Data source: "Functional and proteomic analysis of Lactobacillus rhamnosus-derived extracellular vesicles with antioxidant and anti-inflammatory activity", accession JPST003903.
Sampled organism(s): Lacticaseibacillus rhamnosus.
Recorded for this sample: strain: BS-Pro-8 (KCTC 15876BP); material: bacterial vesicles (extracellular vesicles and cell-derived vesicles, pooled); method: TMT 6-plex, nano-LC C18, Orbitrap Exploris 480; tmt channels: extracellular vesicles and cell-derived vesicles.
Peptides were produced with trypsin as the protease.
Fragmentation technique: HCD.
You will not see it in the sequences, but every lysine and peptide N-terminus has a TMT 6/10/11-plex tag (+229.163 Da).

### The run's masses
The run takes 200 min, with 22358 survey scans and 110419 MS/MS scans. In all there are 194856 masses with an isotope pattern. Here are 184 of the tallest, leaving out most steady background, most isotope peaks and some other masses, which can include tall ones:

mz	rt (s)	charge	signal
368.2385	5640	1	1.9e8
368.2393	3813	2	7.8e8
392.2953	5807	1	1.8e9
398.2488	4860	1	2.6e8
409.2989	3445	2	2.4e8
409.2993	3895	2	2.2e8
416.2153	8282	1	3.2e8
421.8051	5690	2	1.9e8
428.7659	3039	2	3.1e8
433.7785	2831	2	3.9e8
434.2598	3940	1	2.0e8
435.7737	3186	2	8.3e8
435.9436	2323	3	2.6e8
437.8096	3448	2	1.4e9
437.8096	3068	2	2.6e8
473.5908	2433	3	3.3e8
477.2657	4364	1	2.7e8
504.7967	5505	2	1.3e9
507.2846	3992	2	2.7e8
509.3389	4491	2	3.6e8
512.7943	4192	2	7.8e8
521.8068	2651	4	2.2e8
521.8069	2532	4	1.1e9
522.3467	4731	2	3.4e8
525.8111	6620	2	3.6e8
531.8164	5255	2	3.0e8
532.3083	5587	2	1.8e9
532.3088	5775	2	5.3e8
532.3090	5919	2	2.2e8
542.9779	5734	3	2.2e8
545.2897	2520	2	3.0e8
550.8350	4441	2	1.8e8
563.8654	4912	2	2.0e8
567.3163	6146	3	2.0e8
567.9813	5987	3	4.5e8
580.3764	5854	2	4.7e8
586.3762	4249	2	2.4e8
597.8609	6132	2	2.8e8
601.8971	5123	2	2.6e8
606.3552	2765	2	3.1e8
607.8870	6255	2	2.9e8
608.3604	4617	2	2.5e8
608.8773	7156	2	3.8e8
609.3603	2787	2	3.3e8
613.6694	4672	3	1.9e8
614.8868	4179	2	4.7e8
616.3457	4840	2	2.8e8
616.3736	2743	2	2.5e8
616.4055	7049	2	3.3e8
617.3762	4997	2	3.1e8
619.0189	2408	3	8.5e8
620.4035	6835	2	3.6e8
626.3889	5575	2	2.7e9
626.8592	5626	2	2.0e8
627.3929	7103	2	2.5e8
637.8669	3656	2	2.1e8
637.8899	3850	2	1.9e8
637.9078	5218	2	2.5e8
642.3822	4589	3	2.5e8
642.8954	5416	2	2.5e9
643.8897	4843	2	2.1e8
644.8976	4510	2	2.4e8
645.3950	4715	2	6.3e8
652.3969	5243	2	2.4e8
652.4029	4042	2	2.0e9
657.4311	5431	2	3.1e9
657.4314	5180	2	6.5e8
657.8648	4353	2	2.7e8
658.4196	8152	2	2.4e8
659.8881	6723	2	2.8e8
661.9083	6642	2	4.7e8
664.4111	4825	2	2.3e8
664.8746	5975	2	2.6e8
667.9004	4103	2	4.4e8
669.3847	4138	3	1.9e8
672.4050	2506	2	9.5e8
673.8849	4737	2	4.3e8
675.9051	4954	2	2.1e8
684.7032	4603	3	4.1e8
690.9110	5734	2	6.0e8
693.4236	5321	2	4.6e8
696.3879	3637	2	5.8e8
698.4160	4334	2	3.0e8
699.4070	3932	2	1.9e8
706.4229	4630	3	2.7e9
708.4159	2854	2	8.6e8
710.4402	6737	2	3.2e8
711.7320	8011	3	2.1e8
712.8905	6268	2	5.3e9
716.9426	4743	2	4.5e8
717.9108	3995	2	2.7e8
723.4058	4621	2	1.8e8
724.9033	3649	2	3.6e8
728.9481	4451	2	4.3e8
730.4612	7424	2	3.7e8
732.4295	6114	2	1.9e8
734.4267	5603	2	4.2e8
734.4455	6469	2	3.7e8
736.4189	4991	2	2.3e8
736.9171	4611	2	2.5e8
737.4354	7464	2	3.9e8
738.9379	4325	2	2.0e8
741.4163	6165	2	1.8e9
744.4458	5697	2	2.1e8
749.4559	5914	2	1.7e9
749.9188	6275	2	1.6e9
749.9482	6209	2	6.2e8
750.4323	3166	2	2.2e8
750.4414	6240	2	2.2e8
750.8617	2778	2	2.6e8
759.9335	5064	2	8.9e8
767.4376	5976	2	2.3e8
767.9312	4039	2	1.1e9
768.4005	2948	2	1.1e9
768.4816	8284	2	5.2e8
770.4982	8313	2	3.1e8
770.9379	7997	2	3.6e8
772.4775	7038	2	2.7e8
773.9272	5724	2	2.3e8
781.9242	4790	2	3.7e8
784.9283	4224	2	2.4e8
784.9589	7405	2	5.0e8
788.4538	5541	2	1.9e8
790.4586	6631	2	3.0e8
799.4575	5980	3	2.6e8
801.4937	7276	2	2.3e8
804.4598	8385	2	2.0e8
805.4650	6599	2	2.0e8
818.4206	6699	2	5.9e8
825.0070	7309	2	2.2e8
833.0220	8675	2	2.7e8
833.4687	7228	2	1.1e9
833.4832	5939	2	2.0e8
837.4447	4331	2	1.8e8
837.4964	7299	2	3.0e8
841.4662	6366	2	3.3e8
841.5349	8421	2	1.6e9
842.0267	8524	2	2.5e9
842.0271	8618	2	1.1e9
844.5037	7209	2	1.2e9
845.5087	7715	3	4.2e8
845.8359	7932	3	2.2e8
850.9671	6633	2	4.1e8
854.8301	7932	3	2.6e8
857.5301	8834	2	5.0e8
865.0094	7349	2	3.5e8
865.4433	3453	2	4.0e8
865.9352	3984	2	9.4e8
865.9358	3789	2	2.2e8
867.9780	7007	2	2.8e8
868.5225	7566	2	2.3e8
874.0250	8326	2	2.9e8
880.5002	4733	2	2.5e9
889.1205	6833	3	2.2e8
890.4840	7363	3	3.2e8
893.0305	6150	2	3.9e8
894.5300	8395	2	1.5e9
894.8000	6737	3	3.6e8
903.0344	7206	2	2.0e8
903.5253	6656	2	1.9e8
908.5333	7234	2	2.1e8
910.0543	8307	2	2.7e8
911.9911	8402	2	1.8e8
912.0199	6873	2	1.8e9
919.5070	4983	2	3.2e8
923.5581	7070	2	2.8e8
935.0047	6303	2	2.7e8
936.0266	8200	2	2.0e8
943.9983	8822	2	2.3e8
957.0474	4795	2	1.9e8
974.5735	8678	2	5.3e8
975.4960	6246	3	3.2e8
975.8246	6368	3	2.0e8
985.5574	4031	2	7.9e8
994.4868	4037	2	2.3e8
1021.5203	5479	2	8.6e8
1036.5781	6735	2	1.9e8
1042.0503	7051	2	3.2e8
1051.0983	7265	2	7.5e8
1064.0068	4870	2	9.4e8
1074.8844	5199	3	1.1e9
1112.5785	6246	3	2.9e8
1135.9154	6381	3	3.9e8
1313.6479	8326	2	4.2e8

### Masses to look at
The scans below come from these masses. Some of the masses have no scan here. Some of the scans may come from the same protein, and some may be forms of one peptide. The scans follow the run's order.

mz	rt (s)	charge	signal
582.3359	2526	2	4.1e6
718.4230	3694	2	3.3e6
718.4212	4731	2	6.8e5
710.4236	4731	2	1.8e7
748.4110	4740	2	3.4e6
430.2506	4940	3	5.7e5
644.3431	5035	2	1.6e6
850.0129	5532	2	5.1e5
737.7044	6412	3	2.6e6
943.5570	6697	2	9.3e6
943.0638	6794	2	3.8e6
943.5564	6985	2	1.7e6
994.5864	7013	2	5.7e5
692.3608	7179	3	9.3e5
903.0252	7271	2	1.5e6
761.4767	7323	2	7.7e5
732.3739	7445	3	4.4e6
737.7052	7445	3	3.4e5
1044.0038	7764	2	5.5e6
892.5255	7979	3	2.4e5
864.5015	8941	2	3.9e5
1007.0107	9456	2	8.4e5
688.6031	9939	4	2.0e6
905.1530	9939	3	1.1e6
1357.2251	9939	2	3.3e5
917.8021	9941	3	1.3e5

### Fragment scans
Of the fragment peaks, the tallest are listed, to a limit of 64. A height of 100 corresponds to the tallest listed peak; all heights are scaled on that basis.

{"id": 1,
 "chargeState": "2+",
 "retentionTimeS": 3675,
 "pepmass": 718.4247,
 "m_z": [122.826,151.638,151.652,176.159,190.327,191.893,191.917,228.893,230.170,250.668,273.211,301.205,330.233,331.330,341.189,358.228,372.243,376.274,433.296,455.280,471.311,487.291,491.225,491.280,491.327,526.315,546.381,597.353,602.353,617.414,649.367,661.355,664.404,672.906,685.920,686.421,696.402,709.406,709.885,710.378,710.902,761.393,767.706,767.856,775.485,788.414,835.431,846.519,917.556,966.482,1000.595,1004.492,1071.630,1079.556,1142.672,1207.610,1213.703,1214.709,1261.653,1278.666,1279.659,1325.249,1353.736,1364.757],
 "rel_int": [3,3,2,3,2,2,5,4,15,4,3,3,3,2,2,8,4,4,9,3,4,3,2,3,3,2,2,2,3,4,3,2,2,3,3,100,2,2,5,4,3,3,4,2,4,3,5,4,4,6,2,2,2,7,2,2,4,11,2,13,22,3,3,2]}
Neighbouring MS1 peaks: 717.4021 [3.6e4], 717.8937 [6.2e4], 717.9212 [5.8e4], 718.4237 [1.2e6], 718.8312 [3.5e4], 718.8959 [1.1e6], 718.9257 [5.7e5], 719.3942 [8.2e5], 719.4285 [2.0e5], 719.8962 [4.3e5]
Putative IDs:
  AAM(+15.99)AAGTALGK, high, 90%
From: Adenylate kinase (adk, A0A0D6U9Y2)
Fragment assignments:
mz,ion
230.170,cleaved tag
273.211,a1+
301.205,b1+
372.243,b2+
376.274,y1+
433.296,y2+
455.280,b3-CH4SO+
491.280,a3+
526.315,b4-CH4SO+
546.381,y3+
597.353,b5-CH4SO+
617.414,y4+
661.355,b5+
686.421,p-CH4SO++
709.406,p-H2O++
775.485,y6+
846.519,y7+
917.556,y8+
1000.595,y9-CH4SO+
1071.630,y10-CH4SO+
Likely interfering peptide: QLMGESEGK, 2+, precursor 718.89. Ions: b2+ 471.311, b3+ 602.353, y4+ 649.367, b5+ 788.414, y6+ 835.431, b7+ 1004.492, y8+ 1079.556

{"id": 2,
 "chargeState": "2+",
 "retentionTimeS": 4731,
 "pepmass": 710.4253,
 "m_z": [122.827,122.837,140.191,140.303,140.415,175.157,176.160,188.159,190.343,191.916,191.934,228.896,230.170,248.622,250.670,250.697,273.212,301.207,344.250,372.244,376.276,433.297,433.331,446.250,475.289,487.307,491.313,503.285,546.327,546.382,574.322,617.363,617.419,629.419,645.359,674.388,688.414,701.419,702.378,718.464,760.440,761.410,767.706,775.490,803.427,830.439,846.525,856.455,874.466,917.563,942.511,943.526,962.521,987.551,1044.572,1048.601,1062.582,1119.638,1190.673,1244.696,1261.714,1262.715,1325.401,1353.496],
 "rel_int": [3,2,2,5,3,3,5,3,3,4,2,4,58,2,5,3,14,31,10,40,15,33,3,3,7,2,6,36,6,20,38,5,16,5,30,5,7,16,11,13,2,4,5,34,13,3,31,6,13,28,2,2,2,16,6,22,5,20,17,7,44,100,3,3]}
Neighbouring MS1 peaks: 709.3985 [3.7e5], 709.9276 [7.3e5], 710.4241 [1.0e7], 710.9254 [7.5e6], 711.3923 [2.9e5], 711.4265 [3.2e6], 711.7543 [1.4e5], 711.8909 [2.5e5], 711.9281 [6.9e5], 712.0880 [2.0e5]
Against scan 1, the neutral mass is about 16.00 Da lighter. The peaks in common include scan 1's b2+, y1+, y2+, y3+, y4+, y6+, y7+ and y8+. Moved by the same mass: that scan's b5+ to 645.359.
Putative IDs:
  AAMAAGTALGK, very high, 99%
From: Adenylate kinase (adk, A0A0D6U9Y2)
Fragment assignments:
mz,ion
230.170,cleaved tag
273.212,a1+
301.207,b1+
344.250,a2+
372.244,b2+
376.276,y1+
433.297,y2+
475.289,a3+
503.285,b3+
546.327,a4+
546.382,y3+
574.322,b4+
617.363,a5+
617.419,y4+
645.359,b5+
674.388,a6+
701.419,p-H2O++
702.378,b6+
718.464,y5+
775.490,y6+
803.427,b7+
846.525,y7+
856.455,b8-H2O+
874.466,b8+
917.563,y8+
987.551,b9+
1044.572,b10+
1048.601,y9+
1119.638,y10+

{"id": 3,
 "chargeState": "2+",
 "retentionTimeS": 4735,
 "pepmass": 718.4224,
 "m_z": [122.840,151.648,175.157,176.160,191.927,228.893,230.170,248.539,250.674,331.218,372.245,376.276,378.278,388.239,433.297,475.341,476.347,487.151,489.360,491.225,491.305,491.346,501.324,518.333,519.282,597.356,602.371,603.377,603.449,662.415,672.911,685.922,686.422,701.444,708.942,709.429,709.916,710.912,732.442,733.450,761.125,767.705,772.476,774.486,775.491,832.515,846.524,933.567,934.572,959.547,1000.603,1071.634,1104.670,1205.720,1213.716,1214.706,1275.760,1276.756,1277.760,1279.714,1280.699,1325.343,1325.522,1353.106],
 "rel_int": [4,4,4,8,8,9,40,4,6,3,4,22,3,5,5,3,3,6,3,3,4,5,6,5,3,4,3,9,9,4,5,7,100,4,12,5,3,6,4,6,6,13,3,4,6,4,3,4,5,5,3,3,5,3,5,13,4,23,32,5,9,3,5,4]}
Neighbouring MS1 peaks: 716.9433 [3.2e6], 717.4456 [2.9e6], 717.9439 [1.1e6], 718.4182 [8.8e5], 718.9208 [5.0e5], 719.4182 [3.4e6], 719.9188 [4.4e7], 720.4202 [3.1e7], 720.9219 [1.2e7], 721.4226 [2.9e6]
Same precursor as scan 1, but 18 min later. Shared peaks include that scan's b2+, y1+, y2+, y6+ and y7+.
Putative IDs:
  AAM(+15.99)AAGTALGK, high, 90%
From: Adenylate kinase (adk, A0A0D6U9Y2)
Fragment assignments:
mz,ion
230.170,cleaved tag
372.245,b2+
376.276,y1+
433.297,y2+
519.282,b3+
597.356,b5-CH4SO+
686.422,p-CH4SO++
701.444,y5-NH3+
775.491,y6+
846.524,y7+
1000.603,y9-CH4SO+
1071.634,y10-CH4SO+
Likely interfering peptide: TGITVAGEVK, 2+, precursor 716.94. Ions: b2+ 388.239, y2+ 475.341, b3+ 501.324, b4+ 602.371, y5+ 732.442, b6+ 772.476

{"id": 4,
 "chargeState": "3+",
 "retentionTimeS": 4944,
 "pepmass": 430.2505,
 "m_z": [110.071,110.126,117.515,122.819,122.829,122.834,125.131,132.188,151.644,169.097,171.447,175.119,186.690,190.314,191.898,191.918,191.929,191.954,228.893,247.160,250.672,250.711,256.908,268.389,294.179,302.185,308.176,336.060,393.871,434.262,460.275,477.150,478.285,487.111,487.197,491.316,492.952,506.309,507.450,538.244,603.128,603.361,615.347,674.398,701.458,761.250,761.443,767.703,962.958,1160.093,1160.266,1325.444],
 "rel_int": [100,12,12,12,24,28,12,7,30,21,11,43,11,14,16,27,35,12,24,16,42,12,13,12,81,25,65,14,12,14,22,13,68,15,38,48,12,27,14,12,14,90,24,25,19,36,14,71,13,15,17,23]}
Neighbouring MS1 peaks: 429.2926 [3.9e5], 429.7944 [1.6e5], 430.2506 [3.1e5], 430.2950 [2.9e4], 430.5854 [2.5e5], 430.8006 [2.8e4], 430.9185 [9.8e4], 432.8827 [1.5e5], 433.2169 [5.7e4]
Putative IDs:
  FTHAPALFR, moderate, 80%
  other, very low, 20%
From: Heavy metal translocating P-type ATPase (E6L36_14225, A0AB74IFR3), if the peptide is right
Fragment assignments:
mz,ion
110.071,imm(H)
175.119,y1+
302.185,y5++
308.176,b3++
460.275,b2-H2O+
478.285,b2+
506.309,y4+
603.361,y5+
615.347,b3+
674.398,y6+

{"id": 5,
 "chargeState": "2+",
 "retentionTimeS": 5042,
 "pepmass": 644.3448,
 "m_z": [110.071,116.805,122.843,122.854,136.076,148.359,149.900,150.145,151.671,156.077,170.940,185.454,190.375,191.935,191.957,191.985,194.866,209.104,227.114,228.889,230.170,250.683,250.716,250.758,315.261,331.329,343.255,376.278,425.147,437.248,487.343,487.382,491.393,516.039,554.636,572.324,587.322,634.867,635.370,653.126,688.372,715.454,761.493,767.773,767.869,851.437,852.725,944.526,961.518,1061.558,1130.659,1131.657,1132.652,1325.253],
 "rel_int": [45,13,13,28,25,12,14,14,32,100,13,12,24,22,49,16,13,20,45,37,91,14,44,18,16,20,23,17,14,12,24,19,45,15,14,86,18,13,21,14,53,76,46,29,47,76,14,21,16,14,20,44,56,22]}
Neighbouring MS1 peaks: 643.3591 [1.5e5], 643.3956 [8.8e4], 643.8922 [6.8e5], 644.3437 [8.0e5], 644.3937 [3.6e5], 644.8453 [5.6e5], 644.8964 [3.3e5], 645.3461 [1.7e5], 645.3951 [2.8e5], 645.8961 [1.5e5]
Putative IDs:
  IEDTYPIAH, very high, 99%
From: Adenylate kinase (adk, A0A0D6U9Y2)
Fragment assignments:
mz,ion
110.071,imm(H)
136.076,imm(Y)
156.077,y1+
209.104,y2-H2O+
227.114,y2+
230.170,cleaved tag
315.261,a1+
343.255,b1+
437.248,y4+
587.322,b3+
688.372,b4+
851.437,b5+

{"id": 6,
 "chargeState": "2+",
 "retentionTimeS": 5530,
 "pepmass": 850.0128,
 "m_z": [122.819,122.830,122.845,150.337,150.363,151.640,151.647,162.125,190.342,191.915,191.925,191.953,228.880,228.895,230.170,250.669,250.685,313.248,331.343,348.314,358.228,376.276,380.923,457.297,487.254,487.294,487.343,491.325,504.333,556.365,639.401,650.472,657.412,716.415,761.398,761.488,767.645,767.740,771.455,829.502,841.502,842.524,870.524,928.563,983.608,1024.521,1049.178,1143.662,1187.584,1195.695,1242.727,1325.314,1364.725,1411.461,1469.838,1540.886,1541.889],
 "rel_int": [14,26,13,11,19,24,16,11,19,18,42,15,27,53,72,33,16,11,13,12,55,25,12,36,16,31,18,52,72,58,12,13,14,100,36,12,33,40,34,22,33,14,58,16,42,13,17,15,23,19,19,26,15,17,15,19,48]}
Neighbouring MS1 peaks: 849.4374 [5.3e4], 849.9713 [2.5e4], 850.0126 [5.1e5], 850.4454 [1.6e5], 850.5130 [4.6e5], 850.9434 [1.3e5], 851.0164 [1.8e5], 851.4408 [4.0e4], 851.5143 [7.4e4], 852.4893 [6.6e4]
Putative IDs:
  QVVTNVLPDQK, very high, 99%
From: Heavy metal translocating P-type ATPase (E6L36_14225, A0AB74IFR3)
Fragment assignments:
mz,ion
230.170,cleaved tag
358.228,b1+
376.276,y1+
457.297,b2+
504.333,y2+
556.365,b3+
639.401,b4-H2O+
657.412,b4+
716.415,y4+
771.455,b5+
829.502,y5+
841.502,p-NH3++
842.524,a6+
870.524,b6+
928.563,y6+
983.608,b7+
1143.662,y8+
1195.695,b9+
1242.727,y9+

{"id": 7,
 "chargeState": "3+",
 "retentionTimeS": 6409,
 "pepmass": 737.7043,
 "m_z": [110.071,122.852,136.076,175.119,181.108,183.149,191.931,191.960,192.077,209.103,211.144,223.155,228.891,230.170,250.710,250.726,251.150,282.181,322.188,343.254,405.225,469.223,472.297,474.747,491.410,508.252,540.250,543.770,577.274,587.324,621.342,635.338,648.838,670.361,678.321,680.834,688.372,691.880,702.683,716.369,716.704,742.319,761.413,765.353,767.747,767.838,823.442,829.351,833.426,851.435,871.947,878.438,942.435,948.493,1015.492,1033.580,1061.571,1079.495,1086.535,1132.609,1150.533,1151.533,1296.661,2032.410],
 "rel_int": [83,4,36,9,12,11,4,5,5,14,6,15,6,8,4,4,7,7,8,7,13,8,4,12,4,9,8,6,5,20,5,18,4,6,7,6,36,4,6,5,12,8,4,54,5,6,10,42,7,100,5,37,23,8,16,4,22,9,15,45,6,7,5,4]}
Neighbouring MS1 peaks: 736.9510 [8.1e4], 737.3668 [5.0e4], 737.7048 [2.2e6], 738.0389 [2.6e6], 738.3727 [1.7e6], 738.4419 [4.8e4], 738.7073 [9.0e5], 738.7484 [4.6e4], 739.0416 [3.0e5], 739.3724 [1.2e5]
Against scan 5, the neutral mass is about 923.42 Da heavier. Shared peaks include that scan's b1+, b3+, b4+ and b5+. Shifted by that mass: that scan's y1+ to 1079.495 (y9+ here), y2+ to 1150.533 (y10+ here).
Putative IDs:
  IEDTYPIAHISTGDM(+15.99)FR, very high, 99%
From: Adenylate kinase (adk, A0A0D6U9Y2)
Fragment assignments:
mz,ion
110.071,imm(H)
136.076,imm(Y)
175.119,y1+
181.108,internal AH-CO
183.149,internal PI-CO
209.103,internal AH
211.144,internal PI
223.155,internal HI-CO
230.170,cleaved tag
251.150,internal HI
282.181,internal PIA
322.188,y2+
343.254,b1+
405.225,y3-CH4SO+
469.223,y3+
472.297,b2+
508.252,y9-CH4SO++
540.250,y9++
577.274,y5-CH4SO+
587.324,b3+
635.338,b9++
648.838,y12-CH4SO++
670.361,b4-H2O+
678.321,y6-CH4SO+
680.834,y12++
688.372,b4+
691.880,b10++
716.369,p-CH4SO+++
716.704,p-CH4SO+++ isotope
742.319,y6+
765.353,y7-CH4SO+
823.442,a5+
829.351,y7+
833.426,b5-H2O+
851.435,b5+
871.947,b14++
878.438,y8-CH4SO+
942.435,y8+
948.493,b6+
1015.492,y9-CH4SO+
1033.580,a7+
1061.571,b7+
1079.495,y9+
1086.535,y10-CH4SO+
1132.609,b8+
1150.533,y10+
1151.533,y10+ isotope

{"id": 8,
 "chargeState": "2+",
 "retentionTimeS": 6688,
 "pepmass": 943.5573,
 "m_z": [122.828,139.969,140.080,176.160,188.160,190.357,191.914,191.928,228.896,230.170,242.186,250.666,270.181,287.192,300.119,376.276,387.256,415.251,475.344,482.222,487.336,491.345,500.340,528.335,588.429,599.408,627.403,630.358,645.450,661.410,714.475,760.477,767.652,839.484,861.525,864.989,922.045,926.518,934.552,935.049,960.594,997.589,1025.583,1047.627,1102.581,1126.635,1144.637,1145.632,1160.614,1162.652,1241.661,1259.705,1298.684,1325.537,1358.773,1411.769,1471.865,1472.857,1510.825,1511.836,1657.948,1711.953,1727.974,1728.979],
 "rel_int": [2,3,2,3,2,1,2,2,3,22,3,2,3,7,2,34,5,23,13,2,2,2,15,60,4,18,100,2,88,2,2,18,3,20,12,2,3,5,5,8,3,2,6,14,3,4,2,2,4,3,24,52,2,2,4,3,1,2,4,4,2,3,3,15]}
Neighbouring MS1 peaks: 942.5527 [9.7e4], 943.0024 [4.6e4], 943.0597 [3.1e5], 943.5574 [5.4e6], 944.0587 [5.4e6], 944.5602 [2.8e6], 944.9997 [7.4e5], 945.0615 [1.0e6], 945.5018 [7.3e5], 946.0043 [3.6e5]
Putative IDs:
  GQLVPDSVTN(+0.98)GIVK, very high, 99%
From: Adenylate kinase (adk, A0A0D6U9Y2)
Fragment assignments:
mz,ion
230.170,cleaved tag
270.181,internal GIV
287.192,b1+
300.119,internal PDS
376.276,y1+
387.256,a2+
415.251,b2+
475.344,y2+
500.340,a3+
528.335,b3+
588.429,y3+
599.408,a4+
627.403,b4+
630.358,y10++
645.450,y4+
760.477,y5+
839.484,b6+
861.525,y6+
926.518,b7+
934.552,p-H2O++
935.049,p-NH3++
960.594,y7+
997.589,a8+
1025.583,b8+
1047.627,y8+
1126.635,b9+
1144.637,y9-H2O+
1145.632,y9-NH3+
1162.652,y9+
1241.661,b10+
1259.705,y10+
1298.684,b11+
1358.773,y11+
1411.769,b12+
1471.865,y12+
1472.857,y12+ isotope
1510.825,b13+
1511.836,b13+ isotope

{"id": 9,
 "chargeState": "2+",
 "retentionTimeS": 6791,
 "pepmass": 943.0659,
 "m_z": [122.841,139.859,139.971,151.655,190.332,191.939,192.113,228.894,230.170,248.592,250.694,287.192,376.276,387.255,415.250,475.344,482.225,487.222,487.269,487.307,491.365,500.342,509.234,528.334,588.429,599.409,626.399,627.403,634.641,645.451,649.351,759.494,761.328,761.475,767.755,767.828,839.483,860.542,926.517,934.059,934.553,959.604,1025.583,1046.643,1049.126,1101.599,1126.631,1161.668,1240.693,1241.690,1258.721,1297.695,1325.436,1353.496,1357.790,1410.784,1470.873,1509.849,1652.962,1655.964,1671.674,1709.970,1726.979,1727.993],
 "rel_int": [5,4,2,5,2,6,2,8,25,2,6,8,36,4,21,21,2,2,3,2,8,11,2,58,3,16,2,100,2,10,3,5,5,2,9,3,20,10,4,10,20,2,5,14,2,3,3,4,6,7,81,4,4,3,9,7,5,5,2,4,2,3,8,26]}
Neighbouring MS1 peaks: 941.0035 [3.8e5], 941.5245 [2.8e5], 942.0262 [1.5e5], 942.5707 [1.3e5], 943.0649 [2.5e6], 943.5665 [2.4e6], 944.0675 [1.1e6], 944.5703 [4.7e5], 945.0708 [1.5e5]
Against scan 8, the neutral mass is about 0.98 Da lighter. The peaks in common include that scan's b6+, b7+, b8+, b9+, y1+, y2+, y3+ and y4+. Moved by the same mass: scan 8's b11+ to 1297.695, b12+ to 1410.784, b13+ to 1509.849, y5+ to 759.494, y6+ to 860.542.
Putative IDs:
  GQLVPDSVTNGIVK, very high, 99%
From: Adenylate kinase (adk, A0A0D6U9Y2)
Fragment assignments:
mz,ion
230.170,cleaved tag
287.192,b1+
376.276,y1+
387.255,a2+
415.250,b2+
475.344,y2+
500.342,a3+
528.334,b3+
588.429,y3+
599.409,a4+
627.403,b4+
645.451,y4+
759.494,y5+
839.483,b6+
860.542,y6+
926.517,b7+
934.059,p-H2O++
934.553,p-NH3++
959.604,y7+
1025.583,b8+
1046.643,y8+
1126.631,b9+
1161.668,y9+
1241.690,y10-NH3+
1258.721,y10+
1297.695,b11+
1357.790,y11+
1410.784,b12+
1470.873,y12+
1509.849,b13+

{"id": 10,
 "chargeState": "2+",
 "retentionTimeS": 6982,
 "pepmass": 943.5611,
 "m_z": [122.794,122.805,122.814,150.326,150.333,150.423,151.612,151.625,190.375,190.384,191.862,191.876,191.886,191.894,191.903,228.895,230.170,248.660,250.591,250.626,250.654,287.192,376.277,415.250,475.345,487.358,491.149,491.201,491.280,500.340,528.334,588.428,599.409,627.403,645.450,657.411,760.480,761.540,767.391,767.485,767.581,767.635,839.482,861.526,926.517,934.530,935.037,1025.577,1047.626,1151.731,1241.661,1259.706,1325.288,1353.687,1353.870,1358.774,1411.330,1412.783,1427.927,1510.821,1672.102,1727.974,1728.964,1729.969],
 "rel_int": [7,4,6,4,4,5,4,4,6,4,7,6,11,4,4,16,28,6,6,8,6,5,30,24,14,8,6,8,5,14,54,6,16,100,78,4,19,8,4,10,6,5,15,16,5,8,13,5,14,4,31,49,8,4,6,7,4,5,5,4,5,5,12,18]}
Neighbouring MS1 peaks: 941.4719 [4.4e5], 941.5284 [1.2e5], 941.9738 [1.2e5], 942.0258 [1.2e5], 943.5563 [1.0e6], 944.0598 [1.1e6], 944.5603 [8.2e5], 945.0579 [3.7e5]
The same precursor as scan 8, but 5 min later. Recurring here: scan 8's y2+, y3+, y4+, y5+, y6+, y8+, y10+ and y11+.
Putative IDs:
  GQLVPDSVTN(+0.98)GIVK, very high, 99%
From: Adenylate kinase (adk, A0A0D6U9Y2)
Fragment assignments:
mz,ion
230.170,cleaved tag
287.192,b1+
376.277,y1+
415.250,b2+
475.345,y2+
500.340,a3+
528.334,b3+
588.428,y3+
599.409,a4+
627.403,b4+
645.450,y4+
760.480,y5+
839.482,b6+
861.526,y6+
926.517,b7+
935.037,p-NH3++
1025.577,b8+
1047.626,y8+
1241.661,b10+
1259.706,y10+
1358.774,y11+
1510.821,b13+

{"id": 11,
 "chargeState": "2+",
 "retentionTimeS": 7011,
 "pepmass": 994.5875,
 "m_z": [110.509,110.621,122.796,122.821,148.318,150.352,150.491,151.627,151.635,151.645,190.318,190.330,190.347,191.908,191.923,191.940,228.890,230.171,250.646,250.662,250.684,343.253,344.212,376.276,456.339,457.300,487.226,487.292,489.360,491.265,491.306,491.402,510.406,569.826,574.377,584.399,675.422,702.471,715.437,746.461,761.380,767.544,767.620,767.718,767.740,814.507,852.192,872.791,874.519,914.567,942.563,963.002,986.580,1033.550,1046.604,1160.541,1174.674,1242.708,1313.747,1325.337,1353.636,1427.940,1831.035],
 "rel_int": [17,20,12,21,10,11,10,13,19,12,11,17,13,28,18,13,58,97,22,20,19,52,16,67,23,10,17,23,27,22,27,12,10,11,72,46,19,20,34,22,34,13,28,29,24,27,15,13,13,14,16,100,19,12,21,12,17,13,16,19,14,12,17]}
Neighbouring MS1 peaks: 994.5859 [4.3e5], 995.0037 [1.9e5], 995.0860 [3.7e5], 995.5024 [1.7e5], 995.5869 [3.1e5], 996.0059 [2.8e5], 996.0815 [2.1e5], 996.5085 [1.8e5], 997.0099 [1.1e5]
Putative IDs:
  IIQMVQTAQATPTK, very high, 99%
From: Heavy metal translocating P-type ATPase (E6L36_14225, A0AB74IFR3)
Fragment assignments:
mz,ion
230.171,cleaved tag
343.253,b1+
376.276,y1+
456.339,b2+
574.377,y3+
584.399,b3+
675.422,y4+
715.437,b4+
746.461,y5+
814.507,b5+
874.519,y6+
914.567,a6+
942.563,b6+
1046.604,y8+
1174.674,y9+
1242.708,b9+
1313.747,b10+

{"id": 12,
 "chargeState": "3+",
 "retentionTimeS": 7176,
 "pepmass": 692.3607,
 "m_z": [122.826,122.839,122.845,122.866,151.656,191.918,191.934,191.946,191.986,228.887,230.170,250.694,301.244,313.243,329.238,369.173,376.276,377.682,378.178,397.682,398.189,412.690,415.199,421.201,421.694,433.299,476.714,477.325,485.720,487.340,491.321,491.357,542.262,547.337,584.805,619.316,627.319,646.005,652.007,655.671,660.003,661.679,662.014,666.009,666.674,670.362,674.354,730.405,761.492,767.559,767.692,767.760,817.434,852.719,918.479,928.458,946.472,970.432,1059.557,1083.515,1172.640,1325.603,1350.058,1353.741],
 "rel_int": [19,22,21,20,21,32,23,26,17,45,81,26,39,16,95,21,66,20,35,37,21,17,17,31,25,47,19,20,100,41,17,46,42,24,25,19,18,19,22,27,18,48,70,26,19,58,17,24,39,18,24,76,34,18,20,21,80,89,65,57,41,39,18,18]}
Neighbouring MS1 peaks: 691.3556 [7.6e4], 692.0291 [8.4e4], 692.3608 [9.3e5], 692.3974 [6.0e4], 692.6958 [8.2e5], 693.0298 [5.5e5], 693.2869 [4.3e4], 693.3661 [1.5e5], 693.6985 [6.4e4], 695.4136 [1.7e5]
Putative IDs: none found

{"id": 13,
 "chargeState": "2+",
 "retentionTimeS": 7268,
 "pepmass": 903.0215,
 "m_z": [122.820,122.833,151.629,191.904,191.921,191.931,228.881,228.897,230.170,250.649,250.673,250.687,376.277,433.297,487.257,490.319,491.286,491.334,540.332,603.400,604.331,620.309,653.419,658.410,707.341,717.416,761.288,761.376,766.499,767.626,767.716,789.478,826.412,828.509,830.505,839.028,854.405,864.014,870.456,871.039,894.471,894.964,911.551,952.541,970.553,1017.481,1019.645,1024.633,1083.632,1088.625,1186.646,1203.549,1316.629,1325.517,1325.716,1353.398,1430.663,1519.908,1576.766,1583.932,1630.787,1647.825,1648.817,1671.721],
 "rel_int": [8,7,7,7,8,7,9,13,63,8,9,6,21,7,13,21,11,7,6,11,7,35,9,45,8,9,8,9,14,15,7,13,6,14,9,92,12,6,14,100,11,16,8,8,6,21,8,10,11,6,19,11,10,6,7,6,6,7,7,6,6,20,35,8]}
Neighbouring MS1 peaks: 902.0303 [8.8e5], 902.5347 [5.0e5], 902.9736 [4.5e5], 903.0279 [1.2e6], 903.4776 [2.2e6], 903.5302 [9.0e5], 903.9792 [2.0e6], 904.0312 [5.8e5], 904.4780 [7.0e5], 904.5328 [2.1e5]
Putative IDs:
  M(+15.99)NLILM(+15.99)GLPGAGK, high, 90%
From: Adenylate kinase (adk, A0A0D6U9Y2)
Fragment assignments:
mz,ion
230.170,cleaved tag
376.277,y1+
433.297,y2+
540.332,b3-CH4SO+
604.331,b3+
653.419,b4-CH4SO+
658.410,y5+
717.416,b4+
766.499,b5-CH4SO+
828.509,y7+
830.505,b5+
911.551,y8-CH4SO+
970.553,b7-CH4SO+
1024.633,y9-CH4SO+
1088.625,y9+
Likely interfering peptide: SSTDSFYWLNK, 2+, precursor 903.48. Ions: y2+ 490.319, y3+ 603.400, b4+ 620.309, b5+ 707.341, y4+ 789.478, b6+ 854.405, y5+ 952.541, y7+ 1186.646, b8+ 1203.549, b9+ 1316.629

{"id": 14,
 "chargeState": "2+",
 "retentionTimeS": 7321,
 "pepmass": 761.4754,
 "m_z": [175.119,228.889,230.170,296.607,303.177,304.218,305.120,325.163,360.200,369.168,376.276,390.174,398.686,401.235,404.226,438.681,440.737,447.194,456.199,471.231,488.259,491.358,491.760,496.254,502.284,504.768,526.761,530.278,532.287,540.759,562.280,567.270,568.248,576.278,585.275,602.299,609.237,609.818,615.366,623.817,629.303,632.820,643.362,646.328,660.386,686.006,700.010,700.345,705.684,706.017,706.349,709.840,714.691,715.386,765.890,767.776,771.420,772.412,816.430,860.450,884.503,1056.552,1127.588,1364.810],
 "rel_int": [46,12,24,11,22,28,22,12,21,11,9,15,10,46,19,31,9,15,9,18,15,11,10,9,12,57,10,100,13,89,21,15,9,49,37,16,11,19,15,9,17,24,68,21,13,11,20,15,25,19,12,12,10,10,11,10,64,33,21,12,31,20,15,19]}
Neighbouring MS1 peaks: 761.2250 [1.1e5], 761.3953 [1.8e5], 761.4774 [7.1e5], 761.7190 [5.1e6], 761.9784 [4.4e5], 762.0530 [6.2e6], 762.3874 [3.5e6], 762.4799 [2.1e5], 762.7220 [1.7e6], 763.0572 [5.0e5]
Putative IDs:
  YLANLTQLK, low, 60%
  other, low, 40%
From: Heavy metal translocating P-type ATPase (E6L36_14225, A0AB74IFR3), if the peptide is right
Fragment assignments:
mz,ion
230.170,cleaved tag
376.276,y1+

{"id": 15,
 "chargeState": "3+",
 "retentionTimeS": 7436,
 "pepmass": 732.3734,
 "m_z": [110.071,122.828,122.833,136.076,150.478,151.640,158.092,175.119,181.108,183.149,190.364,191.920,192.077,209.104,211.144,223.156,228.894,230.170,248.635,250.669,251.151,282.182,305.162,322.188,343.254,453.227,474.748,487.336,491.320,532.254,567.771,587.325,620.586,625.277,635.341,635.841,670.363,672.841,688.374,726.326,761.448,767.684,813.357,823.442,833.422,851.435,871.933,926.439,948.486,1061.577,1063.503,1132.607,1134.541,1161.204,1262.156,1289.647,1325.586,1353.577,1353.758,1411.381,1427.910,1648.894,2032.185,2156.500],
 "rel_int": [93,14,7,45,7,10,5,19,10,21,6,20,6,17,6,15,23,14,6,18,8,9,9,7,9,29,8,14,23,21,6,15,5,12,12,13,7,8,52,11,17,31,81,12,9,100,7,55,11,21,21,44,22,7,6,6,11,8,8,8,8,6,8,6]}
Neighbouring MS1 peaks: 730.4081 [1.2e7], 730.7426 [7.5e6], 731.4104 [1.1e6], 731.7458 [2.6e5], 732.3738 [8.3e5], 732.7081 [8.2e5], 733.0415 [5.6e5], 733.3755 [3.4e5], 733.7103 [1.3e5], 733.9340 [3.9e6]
Compared with scan 7, the neutral mass is about 15.99 Da lighter. Recurring here: that scan's b5+, b6+, b7+, b8+, b9++, b14++, y1+ and y2+. Shifted by that mass: scan 7's y3+ to 453.227, y6+ to 726.326, y7+ to 813.357, y8+ to 926.439, y9+ to 1063.503.
Putative IDs:
  IEDTYPIAHISTGDMFR, very high, 99%
From: Adenylate kinase (adk, A0A0D6U9Y2)
Fragment assignments:
mz,ion
110.071,imm(H)
136.076,imm(Y)
158.092,y1-NH3+
175.119,y1+
181.108,internal AH-CO
183.149,internal PI-CO
209.104,internal AH
211.144,internal PI
223.156,internal HI-CO
230.170,cleaved tag
251.151,internal HI
282.182,internal PIA
305.162,y2-NH3+
322.188,y2+
343.254,b1+
453.227,y3+
532.254,y9++
567.771,y10++
587.325,b3+
625.277,y5+
635.341,b9++
635.841,b9++ isotope
670.363,b4-H2O+
672.841,y12++
688.374,b4+
726.326,y6+
813.357,y7+
823.442,a5+
833.422,b5-H2O+
851.435,b5+
871.933,b14++
926.439,y8+
948.486,b6+
1061.577,b7+
1063.503,y9+
1132.607,b8+
1134.541,y10+

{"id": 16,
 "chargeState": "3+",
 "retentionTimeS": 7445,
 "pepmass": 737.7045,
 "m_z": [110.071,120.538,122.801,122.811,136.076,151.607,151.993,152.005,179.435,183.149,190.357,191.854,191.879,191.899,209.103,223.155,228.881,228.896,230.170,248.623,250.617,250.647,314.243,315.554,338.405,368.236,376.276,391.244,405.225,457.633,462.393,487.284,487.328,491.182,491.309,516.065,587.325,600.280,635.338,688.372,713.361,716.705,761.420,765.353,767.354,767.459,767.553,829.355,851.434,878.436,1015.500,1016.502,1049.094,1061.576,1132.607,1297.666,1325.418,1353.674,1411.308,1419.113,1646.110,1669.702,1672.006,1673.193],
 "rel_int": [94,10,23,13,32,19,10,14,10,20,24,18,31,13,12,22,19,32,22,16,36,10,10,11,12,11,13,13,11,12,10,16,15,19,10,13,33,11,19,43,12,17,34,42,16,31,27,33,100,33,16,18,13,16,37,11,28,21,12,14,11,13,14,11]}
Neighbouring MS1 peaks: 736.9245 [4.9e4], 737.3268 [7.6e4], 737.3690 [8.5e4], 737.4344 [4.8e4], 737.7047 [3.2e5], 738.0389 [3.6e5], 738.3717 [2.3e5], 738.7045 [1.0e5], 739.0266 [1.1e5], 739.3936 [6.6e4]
The same precursor as scan 7, but 17 min later. Shared peaks include that scan's b3+, b4+, b5+, b7+, b8+, b9++ and y7+.
Putative IDs:
  IEDTYPIAHISTGDM(+15.99)FR, high, 90%
From: Adenylate kinase (adk, A0A0D6U9Y2)
Fragment assignments:
mz,ion
110.071,imm(H)
136.076,imm(Y)
230.170,cleaved tag
405.225,y3-CH4SO+
587.325,b3+
635.338,b9++
688.372,b4+
765.353,y7-CH4SO+
829.355,y7+
851.434,b5+
878.436,y8-CH4SO+
1015.500,y9-CH4SO+
1016.502,y9-CH4SO+ isotope
1061.576,b7+
1132.607,b8+

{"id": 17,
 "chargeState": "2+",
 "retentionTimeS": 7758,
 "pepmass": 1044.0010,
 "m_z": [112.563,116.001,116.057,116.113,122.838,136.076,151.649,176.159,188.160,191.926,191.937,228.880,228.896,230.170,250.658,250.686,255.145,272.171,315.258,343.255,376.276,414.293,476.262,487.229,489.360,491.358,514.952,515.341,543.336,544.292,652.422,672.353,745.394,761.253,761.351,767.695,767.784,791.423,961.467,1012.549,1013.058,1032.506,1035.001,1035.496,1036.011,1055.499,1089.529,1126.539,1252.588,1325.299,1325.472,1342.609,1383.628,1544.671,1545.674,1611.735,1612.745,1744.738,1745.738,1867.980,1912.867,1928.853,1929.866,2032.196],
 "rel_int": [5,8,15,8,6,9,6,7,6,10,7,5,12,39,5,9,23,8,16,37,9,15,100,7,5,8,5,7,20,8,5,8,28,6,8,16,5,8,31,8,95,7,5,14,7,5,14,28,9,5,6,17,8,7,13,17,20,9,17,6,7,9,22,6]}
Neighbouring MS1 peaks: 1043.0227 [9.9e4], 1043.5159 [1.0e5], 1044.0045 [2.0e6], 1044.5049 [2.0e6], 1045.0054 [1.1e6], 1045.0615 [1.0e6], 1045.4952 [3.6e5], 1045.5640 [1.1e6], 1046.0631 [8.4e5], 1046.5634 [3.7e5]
Putative IDs:
  LAESDTDAGYMLDGFPR, very high, 99%
From: Adenylate kinase (adk, A0A0D6U9Y2)
Fragment assignments:
mz,ion
136.076,imm(Y)
230.170,cleaved tag
255.145,y2-NH3+
272.171,y2+
315.258,a1+
343.255,b1+
414.293,b2+
476.262,y4+
515.341,a3+
543.336,b3+
745.394,b5+
961.467,b7+
1032.506,b8+
1035.001,p-H2O++
1035.496,p-NH3++
1055.499,y9+
1089.529,b9+
1126.539,y10+
1252.588,b10+
1342.609,y12+
1383.628,b11+
1544.671,y14+
1545.674,y14+ isotope
1611.735,b13+
1612.745,b13+ isotope
1744.738,y16+
1745.738,y16+ isotope
1912.867,b16+

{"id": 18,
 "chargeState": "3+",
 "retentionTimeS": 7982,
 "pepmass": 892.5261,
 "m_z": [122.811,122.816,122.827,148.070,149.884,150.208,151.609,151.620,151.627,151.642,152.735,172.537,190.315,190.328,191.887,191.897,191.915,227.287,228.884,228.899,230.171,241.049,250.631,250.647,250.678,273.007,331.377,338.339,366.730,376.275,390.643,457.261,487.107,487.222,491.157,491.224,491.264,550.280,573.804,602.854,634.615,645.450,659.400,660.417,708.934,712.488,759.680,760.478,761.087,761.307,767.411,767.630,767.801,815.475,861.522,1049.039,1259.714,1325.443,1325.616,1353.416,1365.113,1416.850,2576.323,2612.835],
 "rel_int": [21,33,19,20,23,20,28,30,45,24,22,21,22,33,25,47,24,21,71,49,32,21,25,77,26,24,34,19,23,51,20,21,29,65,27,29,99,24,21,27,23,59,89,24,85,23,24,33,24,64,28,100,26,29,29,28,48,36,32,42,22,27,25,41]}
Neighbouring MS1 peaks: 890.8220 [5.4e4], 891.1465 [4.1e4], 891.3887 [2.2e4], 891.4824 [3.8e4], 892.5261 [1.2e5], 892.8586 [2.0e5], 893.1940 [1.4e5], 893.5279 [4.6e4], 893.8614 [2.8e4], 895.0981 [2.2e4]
Relative to scan 10, the neutral mass is about 789.45 Da heavier. The peaks in common include scan 10's y1+, y4+, y5+, y6+ and y10+. Shifted by that mass: scan 10's b4+ to 1416.850 (b9+ here).
Putative IDs:
  GFIDKGQLVPDSVTN(+0.98)GIVK, high, 90%
From: Adenylate kinase (adk, A0A0D6U9Y2)
Fragment assignments:
mz,ion
230.171,cleaved tag
376.275,y1+
602.854,b7++
645.450,y4+
659.400,b8++
708.934,b9++
760.478,y5+
861.522,y6+
1259.714,y10+
1416.850,b9+

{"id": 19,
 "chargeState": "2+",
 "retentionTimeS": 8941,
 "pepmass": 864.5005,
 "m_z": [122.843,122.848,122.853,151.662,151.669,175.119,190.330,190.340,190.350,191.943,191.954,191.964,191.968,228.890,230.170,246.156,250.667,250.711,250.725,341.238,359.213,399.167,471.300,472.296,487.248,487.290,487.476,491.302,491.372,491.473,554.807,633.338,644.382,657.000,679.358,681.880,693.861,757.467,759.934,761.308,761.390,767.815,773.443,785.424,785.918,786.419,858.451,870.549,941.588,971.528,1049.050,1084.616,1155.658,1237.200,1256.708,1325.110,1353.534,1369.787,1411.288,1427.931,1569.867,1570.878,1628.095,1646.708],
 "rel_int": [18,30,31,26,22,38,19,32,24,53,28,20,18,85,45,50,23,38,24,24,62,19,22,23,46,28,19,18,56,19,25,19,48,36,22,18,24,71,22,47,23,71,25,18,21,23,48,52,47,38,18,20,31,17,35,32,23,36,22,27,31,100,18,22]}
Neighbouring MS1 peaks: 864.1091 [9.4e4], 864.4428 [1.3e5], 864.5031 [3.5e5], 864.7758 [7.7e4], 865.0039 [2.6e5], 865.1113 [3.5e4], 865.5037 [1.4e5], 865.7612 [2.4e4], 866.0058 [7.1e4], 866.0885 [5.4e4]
Putative IDs:
  EITALLAMAPLEAR, very high, 99%
From: Heavy metal translocating P-type ATPase (E6L36_14225, A0AB74IFR3)
Fragment assignments:
mz,ion
175.119,y1+
230.170,cleaved tag
246.156,y2+
359.213,b1+
472.296,b2+
644.382,b4+
757.467,b5+
858.451,y8+
870.549,b6+
941.588,b7+
971.528,y9+
1084.616,y10+
1155.658,y11+
1256.708,y12+
1369.787,y13+

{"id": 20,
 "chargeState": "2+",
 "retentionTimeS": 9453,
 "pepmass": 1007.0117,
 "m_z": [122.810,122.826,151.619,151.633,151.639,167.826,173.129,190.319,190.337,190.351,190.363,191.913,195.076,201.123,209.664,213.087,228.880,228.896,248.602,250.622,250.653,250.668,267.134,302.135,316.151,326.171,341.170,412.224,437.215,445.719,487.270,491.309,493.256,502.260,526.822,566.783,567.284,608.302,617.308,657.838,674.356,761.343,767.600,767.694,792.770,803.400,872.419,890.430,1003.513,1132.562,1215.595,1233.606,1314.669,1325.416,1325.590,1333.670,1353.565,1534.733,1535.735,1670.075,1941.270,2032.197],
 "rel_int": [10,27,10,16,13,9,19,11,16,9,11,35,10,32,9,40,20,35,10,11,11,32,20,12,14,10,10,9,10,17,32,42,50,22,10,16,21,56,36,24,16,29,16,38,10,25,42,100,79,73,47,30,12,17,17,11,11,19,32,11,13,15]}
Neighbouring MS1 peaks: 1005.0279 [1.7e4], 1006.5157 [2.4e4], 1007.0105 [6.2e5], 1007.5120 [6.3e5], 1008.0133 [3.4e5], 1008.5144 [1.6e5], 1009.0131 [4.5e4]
Putative IDs:
  IDTDESIETVSDLVTF, very high, 99%
From: Acyl carrier protein (acpP, A0A0E3CZK3)
Fragment assignments:
mz,ion
267.134,y2+
302.135,internal VSD
316.151,internal SDL
674.356,b4+
803.400,b5+
872.419,b6-H2O+
890.430,b6+
1003.513,b7+
1132.562,b8+
1215.595,b9-H2O+
1233.606,b9+
1314.669,b10-H2O+
1534.733,b12+
1535.735,b12+ isotope

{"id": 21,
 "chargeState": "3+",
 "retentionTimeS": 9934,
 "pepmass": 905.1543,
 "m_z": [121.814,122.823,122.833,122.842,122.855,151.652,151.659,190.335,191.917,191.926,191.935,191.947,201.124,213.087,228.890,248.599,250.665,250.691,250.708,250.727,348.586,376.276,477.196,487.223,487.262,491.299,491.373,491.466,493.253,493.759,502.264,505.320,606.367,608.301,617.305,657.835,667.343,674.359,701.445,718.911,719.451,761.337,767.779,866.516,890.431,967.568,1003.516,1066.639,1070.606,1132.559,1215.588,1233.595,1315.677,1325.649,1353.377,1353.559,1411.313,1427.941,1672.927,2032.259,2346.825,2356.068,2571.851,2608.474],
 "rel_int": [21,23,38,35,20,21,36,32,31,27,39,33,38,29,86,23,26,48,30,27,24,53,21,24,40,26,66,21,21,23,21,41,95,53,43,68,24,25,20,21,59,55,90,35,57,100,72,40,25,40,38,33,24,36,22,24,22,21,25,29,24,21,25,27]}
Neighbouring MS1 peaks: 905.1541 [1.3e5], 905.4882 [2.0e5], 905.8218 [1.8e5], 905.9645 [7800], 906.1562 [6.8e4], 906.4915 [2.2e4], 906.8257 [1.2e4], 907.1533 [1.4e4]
Compared with scan 20, this peptide measures about 700.43 Da heavier. Recurring here: scan 20's b4+, b6+, b7+ and b8+. Shifted by that mass: scan 20's y2+ to 967.568 (y6+ here).
Putative IDs:
  IDTDESIETVSDLVTFITEK, very high, 99%
From: Acyl carrier protein (acpP, A0A0E3CZK3)
Fragment assignments:
mz,ion
376.276,y1+
505.320,y2+
606.367,y3+
674.359,b4+
701.445,y4-H2O+
719.451,y4+
866.516,y5+
890.431,b6+
967.568,y6+
1003.516,b7+
1066.639,y7+
1132.559,b8+
1215.588,b9-H2O+

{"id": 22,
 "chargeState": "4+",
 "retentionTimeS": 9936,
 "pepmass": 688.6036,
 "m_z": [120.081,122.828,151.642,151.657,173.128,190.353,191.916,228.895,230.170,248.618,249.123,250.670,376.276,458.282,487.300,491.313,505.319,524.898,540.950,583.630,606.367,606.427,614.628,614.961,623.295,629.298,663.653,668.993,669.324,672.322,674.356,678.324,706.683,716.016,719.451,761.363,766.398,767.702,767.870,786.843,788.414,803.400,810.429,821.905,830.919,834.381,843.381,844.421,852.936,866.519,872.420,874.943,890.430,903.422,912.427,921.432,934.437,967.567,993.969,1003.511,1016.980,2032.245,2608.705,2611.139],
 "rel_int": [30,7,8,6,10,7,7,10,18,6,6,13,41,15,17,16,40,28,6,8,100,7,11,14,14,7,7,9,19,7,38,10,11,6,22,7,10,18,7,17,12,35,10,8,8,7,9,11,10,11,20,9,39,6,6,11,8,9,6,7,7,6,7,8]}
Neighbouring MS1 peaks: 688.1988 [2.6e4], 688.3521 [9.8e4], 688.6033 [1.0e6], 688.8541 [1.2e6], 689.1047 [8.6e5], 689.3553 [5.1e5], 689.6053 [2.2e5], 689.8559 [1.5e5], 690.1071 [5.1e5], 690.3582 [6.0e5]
Compared with scan 21, this peptide measures about 37.94 Da heavier. The peaks in common include scan 21's b6+, b7+, y1+, y2+, y3+, y4+, y5+ and y6+.
Putative IDs:
  IDTDESIETVSDLVTFITEK + a calcium ion in place of two protons (+37.947 Da) (site open), high, 90%
From: Acyl carrier protein (acpP, A0A0E3CZK3)
Fragment assignments:
mz,ion
120.081,imm(F)
230.170,cleaved tag
249.123,internal TF
376.276,y1+
458.282,b2+
505.319,y2+
606.367,y3+
674.356,b4+
719.451,y4+
803.400,b5+
810.429,y12++
866.519,y5+
872.420,b6-H2O+
874.943,y13++
890.430,b6+
967.567,y6+
1003.511,b7+

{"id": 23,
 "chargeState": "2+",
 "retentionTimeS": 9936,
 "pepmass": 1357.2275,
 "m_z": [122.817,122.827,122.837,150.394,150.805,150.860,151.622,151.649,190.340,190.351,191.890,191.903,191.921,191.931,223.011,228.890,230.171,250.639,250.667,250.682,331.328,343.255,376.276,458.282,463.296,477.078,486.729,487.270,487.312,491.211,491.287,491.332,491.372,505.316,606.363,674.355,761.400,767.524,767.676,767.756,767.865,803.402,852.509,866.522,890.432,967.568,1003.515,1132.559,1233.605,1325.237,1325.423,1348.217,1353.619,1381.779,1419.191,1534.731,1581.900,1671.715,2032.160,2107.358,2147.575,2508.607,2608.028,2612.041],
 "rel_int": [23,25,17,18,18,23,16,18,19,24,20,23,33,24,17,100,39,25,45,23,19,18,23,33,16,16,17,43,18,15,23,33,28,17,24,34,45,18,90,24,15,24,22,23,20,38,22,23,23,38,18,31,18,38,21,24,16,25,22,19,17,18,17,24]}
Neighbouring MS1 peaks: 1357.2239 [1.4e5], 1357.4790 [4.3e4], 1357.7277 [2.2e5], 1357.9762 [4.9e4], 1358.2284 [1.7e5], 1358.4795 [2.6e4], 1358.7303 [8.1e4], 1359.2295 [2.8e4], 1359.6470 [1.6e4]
The same neutral mass as scan 21, in a different charge state and at about the same time. The peaks in common include scan 21's b6+, b7+, b8+, y1+, y2+, y3+, y5+ and y6+.
Putative IDs:
  IDTDESIETVSDLVTFITEK, very high, 99%
From: Acyl carrier protein (acpP, A0A0E3CZK3)
Fragment assignments:
mz,ion
230.171,cleaved tag
343.255,b1+
376.276,y1+
458.282,b2+
487.312,y2-H2O+
505.316,y2+
606.363,y3+
674.355,b4+
803.402,b5+
866.522,y5+
890.432,b6+
967.568,y6+
1003.515,b7+
1132.559,b8+
1233.605,b9+
1348.217,p-H2O++
1381.779,y10+
1534.731,b12+
1581.900,y12+

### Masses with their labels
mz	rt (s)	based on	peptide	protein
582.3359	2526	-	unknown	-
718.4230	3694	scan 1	AAM(+15.99)AAGTALGK	adk
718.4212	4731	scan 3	AAM(+15.99)AAGTALGK	adk
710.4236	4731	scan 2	AAMAAGTALGK	adk
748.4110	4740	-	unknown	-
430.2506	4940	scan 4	FTHAPALFR (uncertain)	Heavy metal translocating P-type ATPase (A0AB74IFR3), if the peptide is right
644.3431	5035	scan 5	IEDTYPIAH	adk
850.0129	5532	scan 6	QVVTNVLPDQK	Heavy metal translocating P-type ATPase (A0AB74IFR3)
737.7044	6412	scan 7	IEDTYPIAHISTGDM(+15.99)FR	adk
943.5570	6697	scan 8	GQLVPDSVTN(+0.98)GIVK	adk
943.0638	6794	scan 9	GQLVPDSVTNGIVK	adk
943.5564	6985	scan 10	GQLVPDSVTN(+0.98)GIVK	adk
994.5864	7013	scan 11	IIQMVQTAQATPTK	Heavy metal translocating P-type ATPase (A0AB74IFR3)
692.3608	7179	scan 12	unknown	-
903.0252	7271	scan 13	M(+15.99)NLILM(+15.99)GLPGAGK	adk
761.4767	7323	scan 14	YLANLTQLK (uncertain)	Heavy metal translocating P-type ATPase (A0AB74IFR3), if the peptide is right
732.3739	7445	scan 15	IEDTYPIAHISTGDMFR	adk
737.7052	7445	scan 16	IEDTYPIAHISTGDM(+15.99)FR	adk
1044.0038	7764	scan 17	LAESDTDAGYMLDGFPR	adk
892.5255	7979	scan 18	GFIDKGQLVPDSVTN(+0.98)GIVK	adk
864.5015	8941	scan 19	EITALLAMAPLEAR	Heavy metal translocating P-type ATPase (A0AB74IFR3)
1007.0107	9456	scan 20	IDTDESIETVSDLVTF	acpP
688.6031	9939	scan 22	IDTDESIETVSDLVTFITEK with a calcium ion in place of two protons (+37.947 Da); the site is not settled	acpP
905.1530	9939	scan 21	IDTDESIETVSDLVTFITEK	acpP
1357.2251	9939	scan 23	IDTDESIETVSDLVTFITEK	acpP
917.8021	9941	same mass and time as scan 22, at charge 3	IDTDESIETVSDLVTFITEK plus a calcium ion in place of two protons (+37.947 Da), site not determined	acpP

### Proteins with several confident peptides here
- Scans 1, 2, 3, 5, 7, 8, 9, 10, 13, 15, 16, 17 and 18: 7 peptides of Adenylate kinase (adk, A0A0D6U9Y2). These scans cover residues 1-13, 20-47, 51-69 and 72-88 of its 218 residues.
- Scans 6, 11 and 19: 3 peptides of Heavy metal translocating P-type ATPase (E6L36_14225, A0AB74IFR3). These scans cover residues 110-123, 213-226 and 484-494 of its 632 residues. Scans 4 and 14 may belong here too.
- Scans 20, 21, 22 and 23: 2 peptides of Acyl carrier protein (acpP, A0A0E3CZK3). These scans cover residues 57-76 of its 79 residues.